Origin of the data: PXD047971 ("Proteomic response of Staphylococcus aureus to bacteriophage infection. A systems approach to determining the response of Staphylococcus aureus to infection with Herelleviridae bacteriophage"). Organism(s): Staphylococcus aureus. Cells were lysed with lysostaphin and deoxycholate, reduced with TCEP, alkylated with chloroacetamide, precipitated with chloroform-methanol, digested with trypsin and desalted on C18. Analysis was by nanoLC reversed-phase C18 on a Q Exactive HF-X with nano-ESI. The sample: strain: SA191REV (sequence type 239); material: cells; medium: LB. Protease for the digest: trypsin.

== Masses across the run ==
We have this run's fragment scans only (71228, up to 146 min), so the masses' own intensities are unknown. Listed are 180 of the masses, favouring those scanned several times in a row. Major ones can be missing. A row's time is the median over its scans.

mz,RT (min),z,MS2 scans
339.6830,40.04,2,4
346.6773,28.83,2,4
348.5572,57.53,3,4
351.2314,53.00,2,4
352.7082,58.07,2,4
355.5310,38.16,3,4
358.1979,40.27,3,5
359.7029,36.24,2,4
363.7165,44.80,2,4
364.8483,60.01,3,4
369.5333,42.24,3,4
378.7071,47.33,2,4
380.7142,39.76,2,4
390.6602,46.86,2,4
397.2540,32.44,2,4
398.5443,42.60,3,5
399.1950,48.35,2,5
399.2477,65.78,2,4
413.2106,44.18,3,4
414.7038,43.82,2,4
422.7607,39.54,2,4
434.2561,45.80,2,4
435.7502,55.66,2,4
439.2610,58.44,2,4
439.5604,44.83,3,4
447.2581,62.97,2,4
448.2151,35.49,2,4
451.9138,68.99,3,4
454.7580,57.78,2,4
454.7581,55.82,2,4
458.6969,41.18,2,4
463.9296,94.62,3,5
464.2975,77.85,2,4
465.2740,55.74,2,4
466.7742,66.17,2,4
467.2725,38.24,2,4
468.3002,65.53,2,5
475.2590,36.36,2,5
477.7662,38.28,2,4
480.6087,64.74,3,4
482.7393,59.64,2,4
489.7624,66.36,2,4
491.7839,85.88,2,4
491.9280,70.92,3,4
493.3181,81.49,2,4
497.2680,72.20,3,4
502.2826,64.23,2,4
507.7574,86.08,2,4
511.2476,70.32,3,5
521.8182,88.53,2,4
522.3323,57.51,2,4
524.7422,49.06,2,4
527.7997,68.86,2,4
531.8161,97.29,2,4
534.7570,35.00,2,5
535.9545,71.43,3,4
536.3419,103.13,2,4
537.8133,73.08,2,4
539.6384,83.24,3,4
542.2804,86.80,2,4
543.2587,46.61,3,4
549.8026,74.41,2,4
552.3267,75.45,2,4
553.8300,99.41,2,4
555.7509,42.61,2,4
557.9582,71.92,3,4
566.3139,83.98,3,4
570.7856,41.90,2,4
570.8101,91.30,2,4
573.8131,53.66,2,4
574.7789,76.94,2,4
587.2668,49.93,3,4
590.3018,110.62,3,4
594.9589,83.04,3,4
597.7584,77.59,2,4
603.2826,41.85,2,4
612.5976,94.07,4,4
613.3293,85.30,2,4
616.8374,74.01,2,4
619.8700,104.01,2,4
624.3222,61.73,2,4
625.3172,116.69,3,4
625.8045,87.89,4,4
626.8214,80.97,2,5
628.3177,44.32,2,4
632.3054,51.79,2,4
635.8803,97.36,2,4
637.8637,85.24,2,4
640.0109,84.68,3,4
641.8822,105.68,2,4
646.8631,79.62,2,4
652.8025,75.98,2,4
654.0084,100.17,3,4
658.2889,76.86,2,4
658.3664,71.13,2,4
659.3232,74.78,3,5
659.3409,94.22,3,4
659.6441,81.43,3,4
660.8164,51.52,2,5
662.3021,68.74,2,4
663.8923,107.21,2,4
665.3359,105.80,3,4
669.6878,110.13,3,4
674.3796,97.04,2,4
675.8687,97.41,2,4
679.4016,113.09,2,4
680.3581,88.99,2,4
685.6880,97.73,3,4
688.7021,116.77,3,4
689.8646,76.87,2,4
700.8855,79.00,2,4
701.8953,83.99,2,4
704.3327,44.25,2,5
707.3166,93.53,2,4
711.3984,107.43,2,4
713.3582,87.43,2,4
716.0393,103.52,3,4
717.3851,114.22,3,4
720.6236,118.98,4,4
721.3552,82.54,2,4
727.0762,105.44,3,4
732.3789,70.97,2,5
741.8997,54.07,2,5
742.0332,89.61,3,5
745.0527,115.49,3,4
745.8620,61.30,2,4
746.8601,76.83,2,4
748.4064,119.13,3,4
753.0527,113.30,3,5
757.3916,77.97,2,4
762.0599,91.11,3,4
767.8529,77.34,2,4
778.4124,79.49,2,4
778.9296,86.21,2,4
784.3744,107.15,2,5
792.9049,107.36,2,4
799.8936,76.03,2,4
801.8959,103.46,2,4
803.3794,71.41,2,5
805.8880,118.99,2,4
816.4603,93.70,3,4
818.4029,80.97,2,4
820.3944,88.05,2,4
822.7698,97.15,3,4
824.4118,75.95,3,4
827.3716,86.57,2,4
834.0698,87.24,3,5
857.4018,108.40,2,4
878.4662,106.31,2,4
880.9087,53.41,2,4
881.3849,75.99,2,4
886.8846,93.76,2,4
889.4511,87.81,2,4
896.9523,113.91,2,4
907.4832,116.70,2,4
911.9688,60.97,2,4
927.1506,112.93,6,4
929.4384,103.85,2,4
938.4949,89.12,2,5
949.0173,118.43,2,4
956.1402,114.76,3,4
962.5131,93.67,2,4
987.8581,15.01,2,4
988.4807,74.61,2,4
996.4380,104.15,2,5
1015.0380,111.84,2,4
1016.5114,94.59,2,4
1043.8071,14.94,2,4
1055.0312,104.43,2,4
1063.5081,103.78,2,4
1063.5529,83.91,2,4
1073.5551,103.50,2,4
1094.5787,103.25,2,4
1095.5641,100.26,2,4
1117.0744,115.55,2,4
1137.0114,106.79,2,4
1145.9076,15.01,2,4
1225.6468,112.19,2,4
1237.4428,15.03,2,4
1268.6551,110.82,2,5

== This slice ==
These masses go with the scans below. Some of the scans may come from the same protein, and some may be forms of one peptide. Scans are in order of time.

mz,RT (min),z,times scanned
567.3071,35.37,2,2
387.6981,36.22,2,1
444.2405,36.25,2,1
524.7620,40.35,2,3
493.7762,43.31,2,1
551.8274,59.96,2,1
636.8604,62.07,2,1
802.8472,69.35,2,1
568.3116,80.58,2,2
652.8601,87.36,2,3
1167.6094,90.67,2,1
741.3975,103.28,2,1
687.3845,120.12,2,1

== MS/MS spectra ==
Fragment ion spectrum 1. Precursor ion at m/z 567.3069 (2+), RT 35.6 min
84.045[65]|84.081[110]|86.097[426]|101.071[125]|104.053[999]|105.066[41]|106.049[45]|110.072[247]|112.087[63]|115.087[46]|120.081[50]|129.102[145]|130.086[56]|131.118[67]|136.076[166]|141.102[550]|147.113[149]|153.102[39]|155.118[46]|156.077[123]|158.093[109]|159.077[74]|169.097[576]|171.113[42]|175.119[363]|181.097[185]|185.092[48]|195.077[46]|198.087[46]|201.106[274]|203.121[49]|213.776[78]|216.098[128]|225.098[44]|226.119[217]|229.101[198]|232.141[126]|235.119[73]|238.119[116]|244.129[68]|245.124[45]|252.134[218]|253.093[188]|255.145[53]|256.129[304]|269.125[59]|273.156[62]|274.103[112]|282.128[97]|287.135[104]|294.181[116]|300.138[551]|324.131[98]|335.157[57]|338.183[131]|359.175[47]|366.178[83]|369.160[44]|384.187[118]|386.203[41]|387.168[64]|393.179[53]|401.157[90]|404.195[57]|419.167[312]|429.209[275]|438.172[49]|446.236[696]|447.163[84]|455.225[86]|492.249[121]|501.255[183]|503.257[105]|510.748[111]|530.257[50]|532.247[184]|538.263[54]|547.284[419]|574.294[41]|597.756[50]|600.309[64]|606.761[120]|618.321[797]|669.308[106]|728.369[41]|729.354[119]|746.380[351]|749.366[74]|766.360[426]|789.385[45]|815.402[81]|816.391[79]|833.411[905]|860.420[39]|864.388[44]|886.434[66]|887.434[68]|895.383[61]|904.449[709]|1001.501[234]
What each peak is: none
Peptide: no peptide assigned
Several fragments fit a peptide of similar m/z: MPASQATPSSR, 2+, precursor 566.77. Ions: 175.119 = y_1; 229.101 = b_2; 300.138 = b_3; 387.168 = b_4; 446.236 = y_4; 547.284 = y_5; 618.321 = y_6; 746.380 = y_7; 833.411 = y_8; 904.449 = y_9; 1001.501 = y_10

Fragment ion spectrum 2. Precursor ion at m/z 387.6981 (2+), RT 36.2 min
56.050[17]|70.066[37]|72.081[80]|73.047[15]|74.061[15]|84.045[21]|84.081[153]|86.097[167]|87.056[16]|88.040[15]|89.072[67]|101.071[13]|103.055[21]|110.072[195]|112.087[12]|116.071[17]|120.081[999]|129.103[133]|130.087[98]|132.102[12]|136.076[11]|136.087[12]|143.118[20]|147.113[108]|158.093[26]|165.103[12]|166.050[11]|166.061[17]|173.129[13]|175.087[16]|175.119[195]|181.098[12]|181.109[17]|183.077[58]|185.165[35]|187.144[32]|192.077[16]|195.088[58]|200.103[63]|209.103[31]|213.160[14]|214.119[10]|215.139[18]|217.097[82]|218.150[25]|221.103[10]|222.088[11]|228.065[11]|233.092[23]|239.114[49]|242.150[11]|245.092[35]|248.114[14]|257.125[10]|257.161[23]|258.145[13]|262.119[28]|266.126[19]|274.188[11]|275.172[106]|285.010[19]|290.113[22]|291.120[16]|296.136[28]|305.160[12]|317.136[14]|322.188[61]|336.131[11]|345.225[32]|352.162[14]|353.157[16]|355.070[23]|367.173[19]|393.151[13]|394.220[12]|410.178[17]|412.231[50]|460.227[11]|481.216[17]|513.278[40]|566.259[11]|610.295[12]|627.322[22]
What each peak is: 147.113 = y_1; 218.150 = y_2; 275.172 = y_3; 412.231 = y_4; 513.278 = y_5; 627.322 = y_6; 262.119 = b_2; 129.103 = y_1-H2O; 130.087 = y_1-NH3; 257.161 = y_3-H2O; 258.145 = y_3-NH3; 394.220 = y_4-H2O; 610.295 = y_6-NH3; 305.160 = y_6-H2O++; 245.092 = b_2-NH3; 195.088 = int HG; 221.103 = int TH-H2O; 239.114 = int TH; 266.126 = int HGA; 296.136 = int THG; 353.157 = int NTH; 367.173 = int THGA; 410.178 = int NTHG; 74.061 = Imm-T; 84.081 = Imm-K-NH3; 87.056 = Imm-N; 110.072 = Imm-H; 120.081 = Imm-F
Peptide: FNTHGAK (firm, 99%)
Source protein: Arsenate reductase (spxA_2, A0A0D1GJW4)

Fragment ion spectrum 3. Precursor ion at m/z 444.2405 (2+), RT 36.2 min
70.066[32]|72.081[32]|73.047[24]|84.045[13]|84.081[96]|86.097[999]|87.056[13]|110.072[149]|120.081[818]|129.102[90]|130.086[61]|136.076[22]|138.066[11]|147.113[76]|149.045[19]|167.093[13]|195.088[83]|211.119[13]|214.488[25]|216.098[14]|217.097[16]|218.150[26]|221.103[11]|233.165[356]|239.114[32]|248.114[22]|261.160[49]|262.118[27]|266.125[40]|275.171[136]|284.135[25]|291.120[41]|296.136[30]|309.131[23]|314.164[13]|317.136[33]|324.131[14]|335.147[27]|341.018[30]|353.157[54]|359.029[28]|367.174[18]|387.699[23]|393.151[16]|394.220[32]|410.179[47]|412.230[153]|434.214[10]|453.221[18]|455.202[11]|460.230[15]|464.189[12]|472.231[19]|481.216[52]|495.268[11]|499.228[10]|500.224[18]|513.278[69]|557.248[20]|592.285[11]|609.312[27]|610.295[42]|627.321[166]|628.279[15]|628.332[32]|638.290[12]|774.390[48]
Compared with scan 2, this peptide measures about 113.08 Da heavier. The peaks in common include scan 2's y_1, y_2, y_3, y_4, y_5 and y_6.
What each peak is: 147.113 = y_1; 218.150 = y_2; 275.171 = y_3; 412.230 = y_4; 513.278 = y_5; 627.321 = y_6; 314.164 = y_6++; 774.390 = y_7; 387.699 = y_7++; 261.160 = b_2; 129.102 = y_1-H2O; 130.086 = y_1-NH3; 394.220 = y_4-H2O; 495.268 = y_5-H2O; 609.312 = y_6-H2O; 610.295 = y_6-NH3; 233.165 = a_2; 167.093 = int HG-CO; 195.088 = int HG; 211.119 = int TH-CO; 216.098 = int NT; 221.103 = int TH-H2O; 239.114 = int TH; 262.118 = int FN; 266.125 = int HGA; 296.136 = int THG; 335.147 = int NTH-H2O; 353.157 = int NTH; 367.174 = int THGA; 410.179 = int NTHG; 500.224 = int FNTH; 84.081 = Imm-K-NH3; 86.097 = Imm-L/I; 87.056 = Imm-N; 110.072 = Imm-H; 120.081 = Imm-F
Peptide: LFNTHGAK (firm, 99%)
Source protein: Arsenate reductase (spxA_2, A0A0D1GJW4)

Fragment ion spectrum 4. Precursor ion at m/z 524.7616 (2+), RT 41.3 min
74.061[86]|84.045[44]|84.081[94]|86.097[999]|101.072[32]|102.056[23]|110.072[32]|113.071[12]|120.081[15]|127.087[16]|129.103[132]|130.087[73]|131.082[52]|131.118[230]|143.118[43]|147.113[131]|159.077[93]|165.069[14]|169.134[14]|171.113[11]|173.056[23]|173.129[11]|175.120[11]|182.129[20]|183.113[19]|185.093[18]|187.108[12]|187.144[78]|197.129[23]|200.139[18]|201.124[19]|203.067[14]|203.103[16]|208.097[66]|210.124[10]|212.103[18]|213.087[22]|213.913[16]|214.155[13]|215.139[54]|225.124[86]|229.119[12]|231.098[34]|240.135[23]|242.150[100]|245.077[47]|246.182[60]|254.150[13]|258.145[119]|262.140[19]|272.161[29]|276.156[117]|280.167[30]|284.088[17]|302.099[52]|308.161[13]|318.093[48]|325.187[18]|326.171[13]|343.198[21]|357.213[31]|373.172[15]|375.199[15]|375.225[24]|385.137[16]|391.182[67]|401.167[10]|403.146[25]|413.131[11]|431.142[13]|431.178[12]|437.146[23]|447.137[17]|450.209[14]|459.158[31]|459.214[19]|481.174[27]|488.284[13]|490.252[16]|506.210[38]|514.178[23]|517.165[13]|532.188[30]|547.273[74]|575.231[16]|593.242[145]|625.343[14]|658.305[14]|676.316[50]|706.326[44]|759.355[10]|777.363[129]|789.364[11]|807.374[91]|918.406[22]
What each peak is: 147.113 = y_1; 276.156 = y_2; 391.182 = y_3; 506.210 = y_4; 593.242 = y_5; 706.326 = y_6; 807.374 = y_7; 242.150 = b_2; 343.198 = b_3; 129.103 = y_1-H2O; 130.087 = y_1-NH3; 258.145 = y_2-H2O; 373.172 = y_3-H2O; 575.231 = y_5-H2O; 789.364 = y_7-H2O; 918.406 = y_8-NH3; 459.214 = y_8-H2O++; 225.124 = b_2-NH3; 325.187 = b_3-H2O; 326.171 = b_3-NH3; 214.155 = a_2; 173.129 = int LS-CO; 183.113 = int LS-H2O; 187.144 = int TL-CO; 197.129 = int TL-H2O; 201.124 = int LS; 203.067 = int SD; 215.139 = int TL; 245.077 = int DE; 318.093 = int SDD; 431.178 = int LSDD; 447.137 = int SDDE; 74.061 = Imm-T; 84.045 = Imm-E-H2O; 84.081 = Imm-K-NH3; 86.097 = Imm-L/I; 101.072 = Imm-Q; 102.056 = Imm-E
Peptide: LQTLSDDEK (firm, 99%)
Source protein: Arsenate reductase (spxA_2, A0A0D1GJW4)

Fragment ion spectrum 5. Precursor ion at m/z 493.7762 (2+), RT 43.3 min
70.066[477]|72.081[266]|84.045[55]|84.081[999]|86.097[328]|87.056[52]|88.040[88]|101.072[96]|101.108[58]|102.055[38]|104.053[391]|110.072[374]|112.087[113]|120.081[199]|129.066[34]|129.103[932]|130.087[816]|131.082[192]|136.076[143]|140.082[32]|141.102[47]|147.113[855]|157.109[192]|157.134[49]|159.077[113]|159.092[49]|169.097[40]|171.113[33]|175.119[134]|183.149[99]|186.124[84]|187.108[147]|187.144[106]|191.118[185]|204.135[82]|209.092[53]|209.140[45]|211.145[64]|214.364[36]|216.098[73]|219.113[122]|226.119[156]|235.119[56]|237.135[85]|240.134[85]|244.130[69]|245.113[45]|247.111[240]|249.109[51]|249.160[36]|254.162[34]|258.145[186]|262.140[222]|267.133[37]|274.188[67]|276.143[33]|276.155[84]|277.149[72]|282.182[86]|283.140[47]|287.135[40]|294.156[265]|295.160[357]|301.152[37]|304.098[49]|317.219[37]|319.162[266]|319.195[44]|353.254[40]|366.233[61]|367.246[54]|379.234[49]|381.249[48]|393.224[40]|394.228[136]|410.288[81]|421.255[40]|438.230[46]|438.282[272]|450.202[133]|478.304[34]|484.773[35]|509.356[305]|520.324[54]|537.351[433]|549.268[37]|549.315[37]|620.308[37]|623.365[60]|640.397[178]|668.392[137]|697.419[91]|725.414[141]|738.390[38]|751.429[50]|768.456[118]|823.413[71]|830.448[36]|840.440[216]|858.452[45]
What each peak is: 147.113 = y_1; 262.140 = y_2; 319.162 = y_3; 450.202 = y_4; 549.268 = y_5; 620.308 = y_6; 830.448 = y_8; 254.162 = b_2; 367.246 = b_3; 438.282 = b_4; 537.351 = b_5; 668.392 = b_6; 725.414 = b_7; 840.440 = b_8; 129.103 = y_1-H2O; 130.087 = y_1-NH3; 244.130 = y_2-H2O; 245.113 = y_2-NH3; 301.152 = y_3-H2O; 237.135 = b_2-NH3; 421.255 = b_4-NH3; 520.324 = b_5-NH3; 823.413 = b_8-NH3; 410.288 = a_4; 509.356 = a_5; 640.397 = a_6; 697.419 = a_7; 484.773 = parent-H2O++; 282.182 = int PLA; 304.098 = int MGD; 381.249 = int PLAV; 70.066 = Imm-P; 72.081 = Imm-V; 84.081 = Imm-K-NH3; 86.097 = Imm-L/I; 88.040 = Imm-D; 101.108 = Imm-K; 104.053 = Imm-M; 112.087 = Imm-R-NH3
Peptide: RPLAVMGDK (firm, 99%)
Source protein: Arsenate reductase (spxA_2, A0A0D1GJW4)

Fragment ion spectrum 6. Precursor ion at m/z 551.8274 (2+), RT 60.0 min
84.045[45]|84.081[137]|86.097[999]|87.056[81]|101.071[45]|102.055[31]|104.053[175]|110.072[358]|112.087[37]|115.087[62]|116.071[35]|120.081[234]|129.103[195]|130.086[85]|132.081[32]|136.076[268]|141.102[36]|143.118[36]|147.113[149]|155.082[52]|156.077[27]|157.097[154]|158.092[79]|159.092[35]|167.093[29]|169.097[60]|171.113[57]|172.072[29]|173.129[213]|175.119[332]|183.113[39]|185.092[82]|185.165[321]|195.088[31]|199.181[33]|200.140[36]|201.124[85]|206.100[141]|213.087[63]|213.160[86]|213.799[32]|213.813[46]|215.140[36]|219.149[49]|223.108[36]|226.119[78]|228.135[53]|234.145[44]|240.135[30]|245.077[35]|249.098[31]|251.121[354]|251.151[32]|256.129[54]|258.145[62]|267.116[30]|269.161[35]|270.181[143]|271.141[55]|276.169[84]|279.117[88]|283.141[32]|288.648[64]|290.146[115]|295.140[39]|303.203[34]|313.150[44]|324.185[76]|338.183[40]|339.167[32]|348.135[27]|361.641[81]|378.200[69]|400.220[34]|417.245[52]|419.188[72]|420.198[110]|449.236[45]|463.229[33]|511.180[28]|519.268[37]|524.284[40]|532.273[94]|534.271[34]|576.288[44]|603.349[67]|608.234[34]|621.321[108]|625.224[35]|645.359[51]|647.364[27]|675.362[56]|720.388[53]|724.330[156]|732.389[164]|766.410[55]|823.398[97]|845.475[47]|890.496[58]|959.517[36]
What each peak is: 147.113 = y_1; 234.145 = y_2; 378.200 = y_4; 449.236 = y_5; 621.321 = y_7; 720.388 = y_8; 417.245 = y_9++; 890.496 = y_10; 213.160 = b_2; 270.181 = b_3; 129.103 = y_1-H2O; 130.086 = y_1-NH3; 532.273 = y_6-H2O; 185.165 = a_2; 84.081 = Imm-K-NH3; 86.097 = Imm-L/I
Peptide: VIGLVATAGSSK (firm, 99%)
Source protein: FMN-dependent NADPH-azoreductase (ssuE, A0A380DKH0)

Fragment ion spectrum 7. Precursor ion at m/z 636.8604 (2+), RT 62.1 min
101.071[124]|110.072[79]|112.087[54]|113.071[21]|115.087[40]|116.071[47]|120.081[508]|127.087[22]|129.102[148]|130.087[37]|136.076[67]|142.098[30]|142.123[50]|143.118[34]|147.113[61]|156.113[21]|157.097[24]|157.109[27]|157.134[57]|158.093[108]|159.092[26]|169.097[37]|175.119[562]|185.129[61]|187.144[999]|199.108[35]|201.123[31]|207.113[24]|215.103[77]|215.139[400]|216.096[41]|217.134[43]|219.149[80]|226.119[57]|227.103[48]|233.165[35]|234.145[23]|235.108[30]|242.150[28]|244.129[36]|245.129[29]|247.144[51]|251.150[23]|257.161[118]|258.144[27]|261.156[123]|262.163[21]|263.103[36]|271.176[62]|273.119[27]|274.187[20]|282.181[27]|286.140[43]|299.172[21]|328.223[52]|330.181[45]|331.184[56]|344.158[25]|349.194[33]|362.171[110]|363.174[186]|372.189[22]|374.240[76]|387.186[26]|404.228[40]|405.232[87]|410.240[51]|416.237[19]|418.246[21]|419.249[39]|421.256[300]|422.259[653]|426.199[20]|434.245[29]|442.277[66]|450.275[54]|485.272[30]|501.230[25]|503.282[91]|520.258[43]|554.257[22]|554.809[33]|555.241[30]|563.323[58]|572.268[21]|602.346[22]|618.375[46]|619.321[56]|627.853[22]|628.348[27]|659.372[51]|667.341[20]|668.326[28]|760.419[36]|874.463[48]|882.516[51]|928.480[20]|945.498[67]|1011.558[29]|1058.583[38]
What each peak is: 147.113 = y_1; 261.156 = y_2; 374.240 = y_3; 503.282 = y_4; 602.346 = y_5; 659.372 = y_6; 760.419 = y_7; 874.463 = y_8; 945.498 = y_9; 1058.583 = y_10; 215.139 = b_2; 328.223 = b_3; 129.102 = y_1-H2O; 130.087 = y_1-NH3; 244.129 = y_2-NH3; 485.272 = y_4-H2O; 928.480 = y_9-NH3; 187.144 = a_2; 627.853 = parent-H2O++; 628.348 = parent-NH3++; 258.144 = int TGV; 273.119 = int NTG; 286.140 = int GVE; 299.172 = int IAN; 344.158 = int ANTG; 372.189 = int NTGV; 387.186 = int TGVE
Peptide: TIIANTGVEINK (firm, 99%)
Source protein: Arsenate reductase (spxA_2, A0A0D1GJW4)

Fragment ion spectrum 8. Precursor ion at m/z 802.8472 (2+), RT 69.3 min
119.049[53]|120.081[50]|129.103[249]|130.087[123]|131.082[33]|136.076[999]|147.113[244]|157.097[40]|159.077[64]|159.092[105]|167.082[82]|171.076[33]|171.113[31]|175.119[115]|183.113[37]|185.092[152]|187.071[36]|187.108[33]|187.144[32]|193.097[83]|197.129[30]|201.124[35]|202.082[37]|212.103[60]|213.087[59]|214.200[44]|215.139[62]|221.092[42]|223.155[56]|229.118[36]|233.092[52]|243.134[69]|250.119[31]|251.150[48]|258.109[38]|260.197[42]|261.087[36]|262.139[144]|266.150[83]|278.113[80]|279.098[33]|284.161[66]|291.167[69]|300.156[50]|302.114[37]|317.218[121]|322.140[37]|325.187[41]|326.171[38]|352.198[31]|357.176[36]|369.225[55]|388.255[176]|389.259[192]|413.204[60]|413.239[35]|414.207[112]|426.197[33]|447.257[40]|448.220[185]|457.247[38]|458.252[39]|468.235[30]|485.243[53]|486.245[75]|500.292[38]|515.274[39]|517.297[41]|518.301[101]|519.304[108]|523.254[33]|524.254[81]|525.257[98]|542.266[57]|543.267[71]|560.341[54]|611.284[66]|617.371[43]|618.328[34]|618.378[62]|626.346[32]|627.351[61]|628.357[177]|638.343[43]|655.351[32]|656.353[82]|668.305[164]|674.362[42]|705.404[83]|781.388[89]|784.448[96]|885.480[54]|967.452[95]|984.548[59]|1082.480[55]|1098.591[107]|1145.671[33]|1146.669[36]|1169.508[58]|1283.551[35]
What each peak is: 147.113 = y_1; 262.139 = y_2; 448.220 = y_3; 611.284 = y_4; 668.305 = y_5; 781.388 = y_6; 967.452 = y_8; 1082.480 = y_9; 1169.508 = y_10; 1283.551 = y_11; 159.077 = b_2; 322.140 = b_3; 129.103 = y_1-H2O; 130.087 = y_1-NH3; 131.082 = a_2; 300.156 = int GEL; 357.176 = int GELG; 136.076 = Imm-Y; 159.092 = Imm-W
Peptide: TGYNSDGELGYWDK (firm, 99%)
Source protein: Chloramphenicol acetyltransferase (cat, P00485)

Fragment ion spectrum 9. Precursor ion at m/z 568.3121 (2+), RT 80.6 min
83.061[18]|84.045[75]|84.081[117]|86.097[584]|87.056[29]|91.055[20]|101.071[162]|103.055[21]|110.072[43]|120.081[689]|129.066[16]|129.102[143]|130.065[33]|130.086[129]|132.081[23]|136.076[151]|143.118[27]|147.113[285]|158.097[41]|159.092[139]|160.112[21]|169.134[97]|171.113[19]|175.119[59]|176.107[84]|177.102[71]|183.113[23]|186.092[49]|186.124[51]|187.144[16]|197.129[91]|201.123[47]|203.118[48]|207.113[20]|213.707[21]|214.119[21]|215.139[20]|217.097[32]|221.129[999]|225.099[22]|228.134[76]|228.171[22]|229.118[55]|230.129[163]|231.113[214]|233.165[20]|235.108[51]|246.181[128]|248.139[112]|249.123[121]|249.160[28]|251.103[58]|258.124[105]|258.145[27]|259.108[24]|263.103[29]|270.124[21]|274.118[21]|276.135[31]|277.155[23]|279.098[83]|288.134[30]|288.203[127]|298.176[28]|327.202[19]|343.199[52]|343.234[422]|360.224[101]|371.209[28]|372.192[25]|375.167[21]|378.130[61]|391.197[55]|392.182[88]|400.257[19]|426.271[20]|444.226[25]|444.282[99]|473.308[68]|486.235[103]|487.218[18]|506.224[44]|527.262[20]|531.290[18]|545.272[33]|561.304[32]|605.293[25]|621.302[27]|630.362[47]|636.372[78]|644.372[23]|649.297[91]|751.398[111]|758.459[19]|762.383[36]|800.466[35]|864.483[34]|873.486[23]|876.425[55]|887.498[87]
What each peak is: 147.113 = y_1; 246.181 = y_2; 343.234 = y_3; 444.282 = y_4; 630.362 = y_5; 800.466 = y_7; 887.498 = y_8; 249.123 = b_2; 129.102 = y_1-H2O; 130.086 = y_1-NH3; 228.171 = y_2-H2O; 426.271 = y_4-H2O; 231.113 = b_2-H2O; 375.167 = b_4-H2O; 221.129 = a_2; 143.118 = int GI-CO; 169.134 = int PV-CO; 171.113 = int GI; 197.129 = int PV; 207.113 = int FS-CO; 217.097 = int FS-H2O; 235.108 = int FS; 258.145 = int SGI; 270.124 = int WT-H2O; 288.134 = int WT; 298.176 = int TPV; 444.226 = int SGIW; 84.081 = Imm-K-NH3; 86.097 = Imm-L/I; 120.081 = Imm-F; 159.092 = Imm-W
Peptide: TFSGIWTPVK (firm, 99%)
Source protein: Chloramphenicol acetyltransferase (cat, P00485)

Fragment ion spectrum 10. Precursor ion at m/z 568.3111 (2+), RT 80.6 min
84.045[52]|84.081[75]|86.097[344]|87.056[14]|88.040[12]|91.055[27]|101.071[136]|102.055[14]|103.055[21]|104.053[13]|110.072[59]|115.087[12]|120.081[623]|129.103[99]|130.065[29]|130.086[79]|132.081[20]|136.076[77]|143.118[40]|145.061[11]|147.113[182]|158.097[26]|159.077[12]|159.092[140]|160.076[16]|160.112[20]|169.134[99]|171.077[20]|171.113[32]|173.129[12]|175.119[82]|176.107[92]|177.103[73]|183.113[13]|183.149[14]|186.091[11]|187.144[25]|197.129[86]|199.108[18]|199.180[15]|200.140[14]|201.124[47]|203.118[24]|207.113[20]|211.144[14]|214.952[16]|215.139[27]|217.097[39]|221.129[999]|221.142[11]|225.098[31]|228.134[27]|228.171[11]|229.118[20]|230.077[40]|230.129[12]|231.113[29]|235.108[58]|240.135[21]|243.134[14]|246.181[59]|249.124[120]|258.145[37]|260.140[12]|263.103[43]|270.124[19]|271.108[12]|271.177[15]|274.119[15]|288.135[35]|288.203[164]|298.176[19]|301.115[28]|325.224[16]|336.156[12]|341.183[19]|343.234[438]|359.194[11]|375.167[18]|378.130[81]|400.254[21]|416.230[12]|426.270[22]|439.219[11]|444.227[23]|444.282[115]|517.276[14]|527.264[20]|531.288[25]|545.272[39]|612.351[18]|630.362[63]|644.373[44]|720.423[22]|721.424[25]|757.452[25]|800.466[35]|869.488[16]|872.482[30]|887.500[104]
Same precursor as scan 9 and at about the same time. Shared peaks include scan 9's b_2, y_1, y_2, y_3, y_4, y_5, y_7 and y_8.
What each peak is: 147.113 = y_1; 246.181 = y_2; 343.234 = y_3; 444.282 = y_4; 630.362 = y_5; 800.466 = y_7; 887.500 = y_8; 249.124 = b_2; 336.156 = b_3; 129.103 = y_1-H2O; 130.086 = y_1-NH3; 228.171 = y_2-H2O; 325.224 = y_3-H2O; 426.270 = y_4-H2O; 612.351 = y_5-H2O; 869.488 = y_8-H2O; 231.113 = b_2-H2O; 375.167 = b_4-H2O; 221.129 = a_2; 143.118 = int GI-CO; 145.061 = int SG; 169.134 = int PV-CO; 171.113 = int GI; 197.129 = int PV; 199.108 = int TP; 207.113 = int FS-CO; 217.097 = int FS-H2O; 235.108 = int FS; 240.135 = int SGI-H2O; 258.145 = int SGI; 260.140 = int WT-CO; 270.124 = int WT-H2O; 288.135 = int WT; 298.176 = int TPV; 444.227 = int SGIW; 84.081 = Imm-K-NH3; 86.097 = Imm-L/I; 120.081 = Imm-F; 159.092 = Imm-W
Peptide: TFSGIWTPVK (firm, 99%)
Source protein: Chloramphenicol acetyltransferase (cat, P00485)

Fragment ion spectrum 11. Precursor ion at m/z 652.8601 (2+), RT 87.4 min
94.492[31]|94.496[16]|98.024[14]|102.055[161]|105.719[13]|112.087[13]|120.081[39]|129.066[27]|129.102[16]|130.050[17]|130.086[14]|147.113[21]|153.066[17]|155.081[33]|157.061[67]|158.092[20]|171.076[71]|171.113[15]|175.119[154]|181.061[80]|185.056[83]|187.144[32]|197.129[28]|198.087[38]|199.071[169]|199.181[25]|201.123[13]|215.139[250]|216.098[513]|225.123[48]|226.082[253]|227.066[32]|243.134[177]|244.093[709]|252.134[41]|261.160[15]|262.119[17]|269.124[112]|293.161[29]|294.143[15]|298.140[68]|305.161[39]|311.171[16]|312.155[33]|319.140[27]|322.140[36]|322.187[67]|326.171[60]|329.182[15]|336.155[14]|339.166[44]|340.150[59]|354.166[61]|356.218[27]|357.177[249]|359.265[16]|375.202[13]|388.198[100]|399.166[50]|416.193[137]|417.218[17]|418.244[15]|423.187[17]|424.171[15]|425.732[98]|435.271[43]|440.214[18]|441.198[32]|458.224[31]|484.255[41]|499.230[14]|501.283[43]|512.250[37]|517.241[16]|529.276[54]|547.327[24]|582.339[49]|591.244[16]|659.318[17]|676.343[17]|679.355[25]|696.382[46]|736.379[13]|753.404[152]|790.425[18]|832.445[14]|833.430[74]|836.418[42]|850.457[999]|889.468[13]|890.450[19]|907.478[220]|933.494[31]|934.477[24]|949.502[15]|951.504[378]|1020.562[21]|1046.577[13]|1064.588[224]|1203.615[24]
What each peak is: 147.113 = y_1; 359.265 = y_3; 547.327 = y_5; 836.418 = y_8; 949.502 = y_9; 243.134 = b_2; 356.218 = b_3; 129.102 = y_1-H2O; 130.086 = y_1-NH3; 225.123 = b_2-H2O; 215.139 = a_2; 102.055 = Imm-E
Peptide: LELLSSDGMLVK (good, 90%)
Source protein: Arsenate reductase (spxA_2, A0A0D1GJW4)

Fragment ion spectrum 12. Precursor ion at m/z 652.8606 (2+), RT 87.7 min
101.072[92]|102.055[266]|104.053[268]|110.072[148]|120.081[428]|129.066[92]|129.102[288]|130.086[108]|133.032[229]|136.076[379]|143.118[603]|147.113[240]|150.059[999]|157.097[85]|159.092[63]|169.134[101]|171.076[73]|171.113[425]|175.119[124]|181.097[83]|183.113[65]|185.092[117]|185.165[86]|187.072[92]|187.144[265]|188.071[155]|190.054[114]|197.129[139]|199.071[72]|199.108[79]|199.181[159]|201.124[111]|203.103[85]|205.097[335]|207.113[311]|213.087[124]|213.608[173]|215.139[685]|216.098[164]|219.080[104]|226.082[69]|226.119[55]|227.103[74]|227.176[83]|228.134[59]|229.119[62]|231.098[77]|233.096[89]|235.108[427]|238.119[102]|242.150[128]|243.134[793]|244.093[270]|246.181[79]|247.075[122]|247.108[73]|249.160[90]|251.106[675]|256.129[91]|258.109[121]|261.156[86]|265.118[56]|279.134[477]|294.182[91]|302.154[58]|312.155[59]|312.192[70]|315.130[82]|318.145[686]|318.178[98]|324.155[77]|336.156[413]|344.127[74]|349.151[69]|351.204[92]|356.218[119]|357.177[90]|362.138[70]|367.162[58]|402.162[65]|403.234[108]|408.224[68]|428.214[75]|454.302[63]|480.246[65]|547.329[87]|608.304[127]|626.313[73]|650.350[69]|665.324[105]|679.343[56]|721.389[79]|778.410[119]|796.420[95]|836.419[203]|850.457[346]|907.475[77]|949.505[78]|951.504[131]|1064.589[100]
Same precursor as scan 11 and at about the same time. Shared peaks include that scan's b_2, b_3, y_1, y_5, y_8 and y_9.
What each peak is: 147.113 = y_1; 246.181 = y_2; 547.329 = y_5; 836.419 = y_8; 949.505 = y_9; 243.134 = b_2; 356.218 = b_3; 129.102 = y_1-H2O; 130.086 = y_1-NH3; 215.139 = a_2; 102.055 = Imm-E; 104.053 = Imm-M
Peptide: LELLSSDGMLVK (firm, 99%)
Source protein: Arsenate reductase (spxA_2, A0A0D1GJW4)

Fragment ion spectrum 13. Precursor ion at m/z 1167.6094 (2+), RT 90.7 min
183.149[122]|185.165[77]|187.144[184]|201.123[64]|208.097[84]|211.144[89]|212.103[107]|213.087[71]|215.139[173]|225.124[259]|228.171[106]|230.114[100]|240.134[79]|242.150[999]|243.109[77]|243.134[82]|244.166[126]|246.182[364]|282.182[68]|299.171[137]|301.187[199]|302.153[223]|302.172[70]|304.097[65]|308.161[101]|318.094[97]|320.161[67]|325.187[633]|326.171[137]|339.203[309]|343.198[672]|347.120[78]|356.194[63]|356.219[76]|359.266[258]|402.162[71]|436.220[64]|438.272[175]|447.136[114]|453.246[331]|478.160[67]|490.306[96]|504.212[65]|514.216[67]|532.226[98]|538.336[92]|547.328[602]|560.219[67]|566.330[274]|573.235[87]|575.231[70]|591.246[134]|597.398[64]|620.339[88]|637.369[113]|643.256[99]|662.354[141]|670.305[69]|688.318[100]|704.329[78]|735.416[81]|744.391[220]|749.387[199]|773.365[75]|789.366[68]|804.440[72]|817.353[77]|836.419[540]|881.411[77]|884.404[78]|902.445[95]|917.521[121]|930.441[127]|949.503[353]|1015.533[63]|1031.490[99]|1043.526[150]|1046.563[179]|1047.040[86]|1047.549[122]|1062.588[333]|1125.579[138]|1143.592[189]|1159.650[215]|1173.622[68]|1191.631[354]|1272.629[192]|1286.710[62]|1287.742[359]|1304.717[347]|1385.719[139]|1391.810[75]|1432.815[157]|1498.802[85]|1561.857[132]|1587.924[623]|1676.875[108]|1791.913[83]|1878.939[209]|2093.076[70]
Compared with scan 12, this peptide measures about 1029.50 Da heavier. The peaks in common include that scan's y_2, y_5, y_8 and y_9. Moved by the same mass: that scan's b_2 to 1272.629 (b_11 here), b_3 to 1385.719 (b_12 here).
What each peak is: 246.182 = y_2; 359.266 = y_3; 490.306 = y_4; 547.328 = y_5; 662.354 = y_6; 749.387 = y_7; 836.419 = y_8; 949.503 = y_9; 1062.588 = y_10; 1191.631 = y_11; 1304.717 = y_12; 1432.815 = y_13; 1561.857 = y_14; 1676.875 = y_15; 1791.913 = y_16; 1878.939 = y_17; 2093.076 = y_19; 1047.040 = y_19++; 242.150 = b_2; 343.198 = b_3; 773.365 = b_7; 1143.592 = b_10; 1272.629 = b_11; 1385.719 = b_12; 1498.802 = b_13; 228.171 = y_2-H2O; 1173.622 = y_11-H2O; 1286.710 = y_12-H2O; 225.124 = b_2-NH3; 325.187 = b_3-H2O; 326.171 = b_3-NH3; 438.272 = b_4-H2O; 884.404 = b_8-H2O; 1125.579 = b_10-H2O; 187.144 = int TL-CO; 201.123 = int LS; 212.103 = int QT-H2O; 215.139 = int TL; 230.114 = int QT; 243.134 = int LE; 302.153 = int GML; 302.172 = int TLS; 304.097 = int DGM; 318.094 = int SDD; 347.120 = int SSDG; 356.219 = int LEL; 447.136 = int SDDE; 1047.549 = y_19++ M+1
Peptide: LQTLSDDEKLELLSSDGMLVK (firm, 99%)
Source protein: Arsenate reductase (spxA_2, A0A0D1GJW4)

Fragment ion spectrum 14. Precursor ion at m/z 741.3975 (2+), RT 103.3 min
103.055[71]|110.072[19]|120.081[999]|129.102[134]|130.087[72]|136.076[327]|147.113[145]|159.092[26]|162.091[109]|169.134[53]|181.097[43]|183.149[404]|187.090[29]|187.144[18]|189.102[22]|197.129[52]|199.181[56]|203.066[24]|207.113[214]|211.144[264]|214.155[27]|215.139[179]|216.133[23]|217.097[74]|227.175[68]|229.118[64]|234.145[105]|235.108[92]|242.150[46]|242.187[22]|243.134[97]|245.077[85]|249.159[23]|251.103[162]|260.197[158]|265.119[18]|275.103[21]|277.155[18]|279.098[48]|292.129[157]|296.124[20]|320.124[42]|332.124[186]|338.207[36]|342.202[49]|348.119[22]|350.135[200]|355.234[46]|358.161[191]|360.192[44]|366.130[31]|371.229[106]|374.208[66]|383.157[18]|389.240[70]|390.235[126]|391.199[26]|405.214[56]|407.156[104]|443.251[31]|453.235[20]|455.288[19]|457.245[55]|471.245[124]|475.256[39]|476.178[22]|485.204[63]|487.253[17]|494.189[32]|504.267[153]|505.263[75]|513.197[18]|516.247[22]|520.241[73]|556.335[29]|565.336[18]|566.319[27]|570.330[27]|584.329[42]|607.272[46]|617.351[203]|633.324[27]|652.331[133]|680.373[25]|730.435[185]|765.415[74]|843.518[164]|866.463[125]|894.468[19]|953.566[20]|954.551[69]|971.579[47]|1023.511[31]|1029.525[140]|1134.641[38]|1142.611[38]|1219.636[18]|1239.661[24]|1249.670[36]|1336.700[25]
What each peak is: 147.113 = y_1; 234.145 = y_2; 390.235 = y_4; 505.263 = y_5; 652.331 = y_6; 765.415 = y_7; 866.463 = y_8; 1029.525 = y_9; 1142.611 = y_10; 1239.661 = y_11; 243.134 = b_2; 129.102 = y_1-H2O; 130.087 = y_1-NH3; 216.133 = y_2-H2O; 487.253 = y_5-H2O; 374.208 = y_7-H2O++; 215.139 = a_2; 320.124 = int FDG; 475.256 = int PLYT; 120.081 = Imm-F; 136.076 = Imm-Y
Peptide: LEPLYTIFDGVSK (firm, 99%)
Source protein: Chloramphenicol acetyltransferase (cat, P00485)
Probable second peptide in the scan: FSDYQLILDELK, 2+, precursor 742.39. Ions: 235.108 = b_2; 260.197 = y_2; 350.135 = b_3; 389.240 = y_3; 504.267 = y_4; 513.197 = b_4; 617.351 = y_5; 730.435 = y_6; 843.518 = y_7; 971.579 = y_8; 1134.641 = y_9; 1249.670 = y_10; 1336.700 = y_11

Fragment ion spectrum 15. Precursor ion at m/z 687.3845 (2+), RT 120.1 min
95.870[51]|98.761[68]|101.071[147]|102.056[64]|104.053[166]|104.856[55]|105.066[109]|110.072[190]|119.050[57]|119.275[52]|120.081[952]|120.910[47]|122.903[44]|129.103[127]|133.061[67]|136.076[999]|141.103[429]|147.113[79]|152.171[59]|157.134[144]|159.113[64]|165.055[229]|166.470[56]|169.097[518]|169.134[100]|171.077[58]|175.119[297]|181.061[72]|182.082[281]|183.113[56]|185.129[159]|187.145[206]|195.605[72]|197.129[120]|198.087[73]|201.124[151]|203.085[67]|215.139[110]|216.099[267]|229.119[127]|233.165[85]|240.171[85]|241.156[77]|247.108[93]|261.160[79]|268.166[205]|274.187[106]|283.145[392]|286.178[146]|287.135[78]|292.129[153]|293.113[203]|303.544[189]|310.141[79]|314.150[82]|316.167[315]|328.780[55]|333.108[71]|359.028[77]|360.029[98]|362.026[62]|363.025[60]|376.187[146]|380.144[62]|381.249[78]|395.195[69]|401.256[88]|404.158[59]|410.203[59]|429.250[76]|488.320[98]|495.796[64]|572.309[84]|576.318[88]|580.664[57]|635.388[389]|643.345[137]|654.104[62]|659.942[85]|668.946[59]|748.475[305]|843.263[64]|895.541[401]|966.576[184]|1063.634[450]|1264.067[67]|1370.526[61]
What each peak is: 175.119 = y_1; 488.320 = y_4; 635.388 = y_5; 748.475 = y_6; 895.541 = y_7; 966.576 = y_8; 1063.634 = y_9; 283.145 = a_2; 316.167 = int PAF; 429.250 = int PAFI; 576.318 = int PAFIF; 120.081 = Imm-F; 136.076 = Imm-Y
Peptide: FYPAFIFLVTR (firm, 99%)
Source protein: Chloramphenicol acetyltransferase (cat, P00485)

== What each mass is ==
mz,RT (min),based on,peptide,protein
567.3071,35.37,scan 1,unassigned,-
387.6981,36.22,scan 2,FNTHGAK,Arsenate reductase (A0A0D1GJW4)
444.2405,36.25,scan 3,LFNTHGAK,Arsenate reductase (A0A0D1GJW4)
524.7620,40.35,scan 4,LQTLSDDEK,Arsenate reductase (A0A0D1GJW4)
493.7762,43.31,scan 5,RPLAVMGDK,Arsenate reductase (A0A0D1GJW4)
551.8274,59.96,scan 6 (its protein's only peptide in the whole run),VIGLVATAGSSK,ssuE (rests on one peptide)
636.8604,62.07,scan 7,TIIANTGVEINK,Arsenate reductase (A0A0D1GJW4)
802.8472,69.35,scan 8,TGYNSDGELGYWDK,cat
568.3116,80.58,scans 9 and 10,TFSGIWTPVK,cat
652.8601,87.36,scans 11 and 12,LELLSSDGMLVK,Arsenate reductase (A0A0D1GJW4)
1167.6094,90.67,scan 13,LQTLSDDEKLELLSSDGMLVK,Arsenate reductase (A0A0D1GJW4)
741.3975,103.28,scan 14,LEPLYTIFDGVSK,cat
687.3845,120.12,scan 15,FYPAFIFLVTR,cat

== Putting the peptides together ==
- Scans 2, 3, 4, 5, 7, 11, 12 and 13: 7 peptides of Arsenate reductase (spxA_2, A0A0D1GJW4). These scans cover residues 44-63 and 73-102 of its 118 residues.
- Scans 8, 9, 10, 14 and 15: 4 peptides of Chloramphenicol acetyltransferase (cat, P00485). These scans cover residues 49-59 and 69-105 of its 216 residues.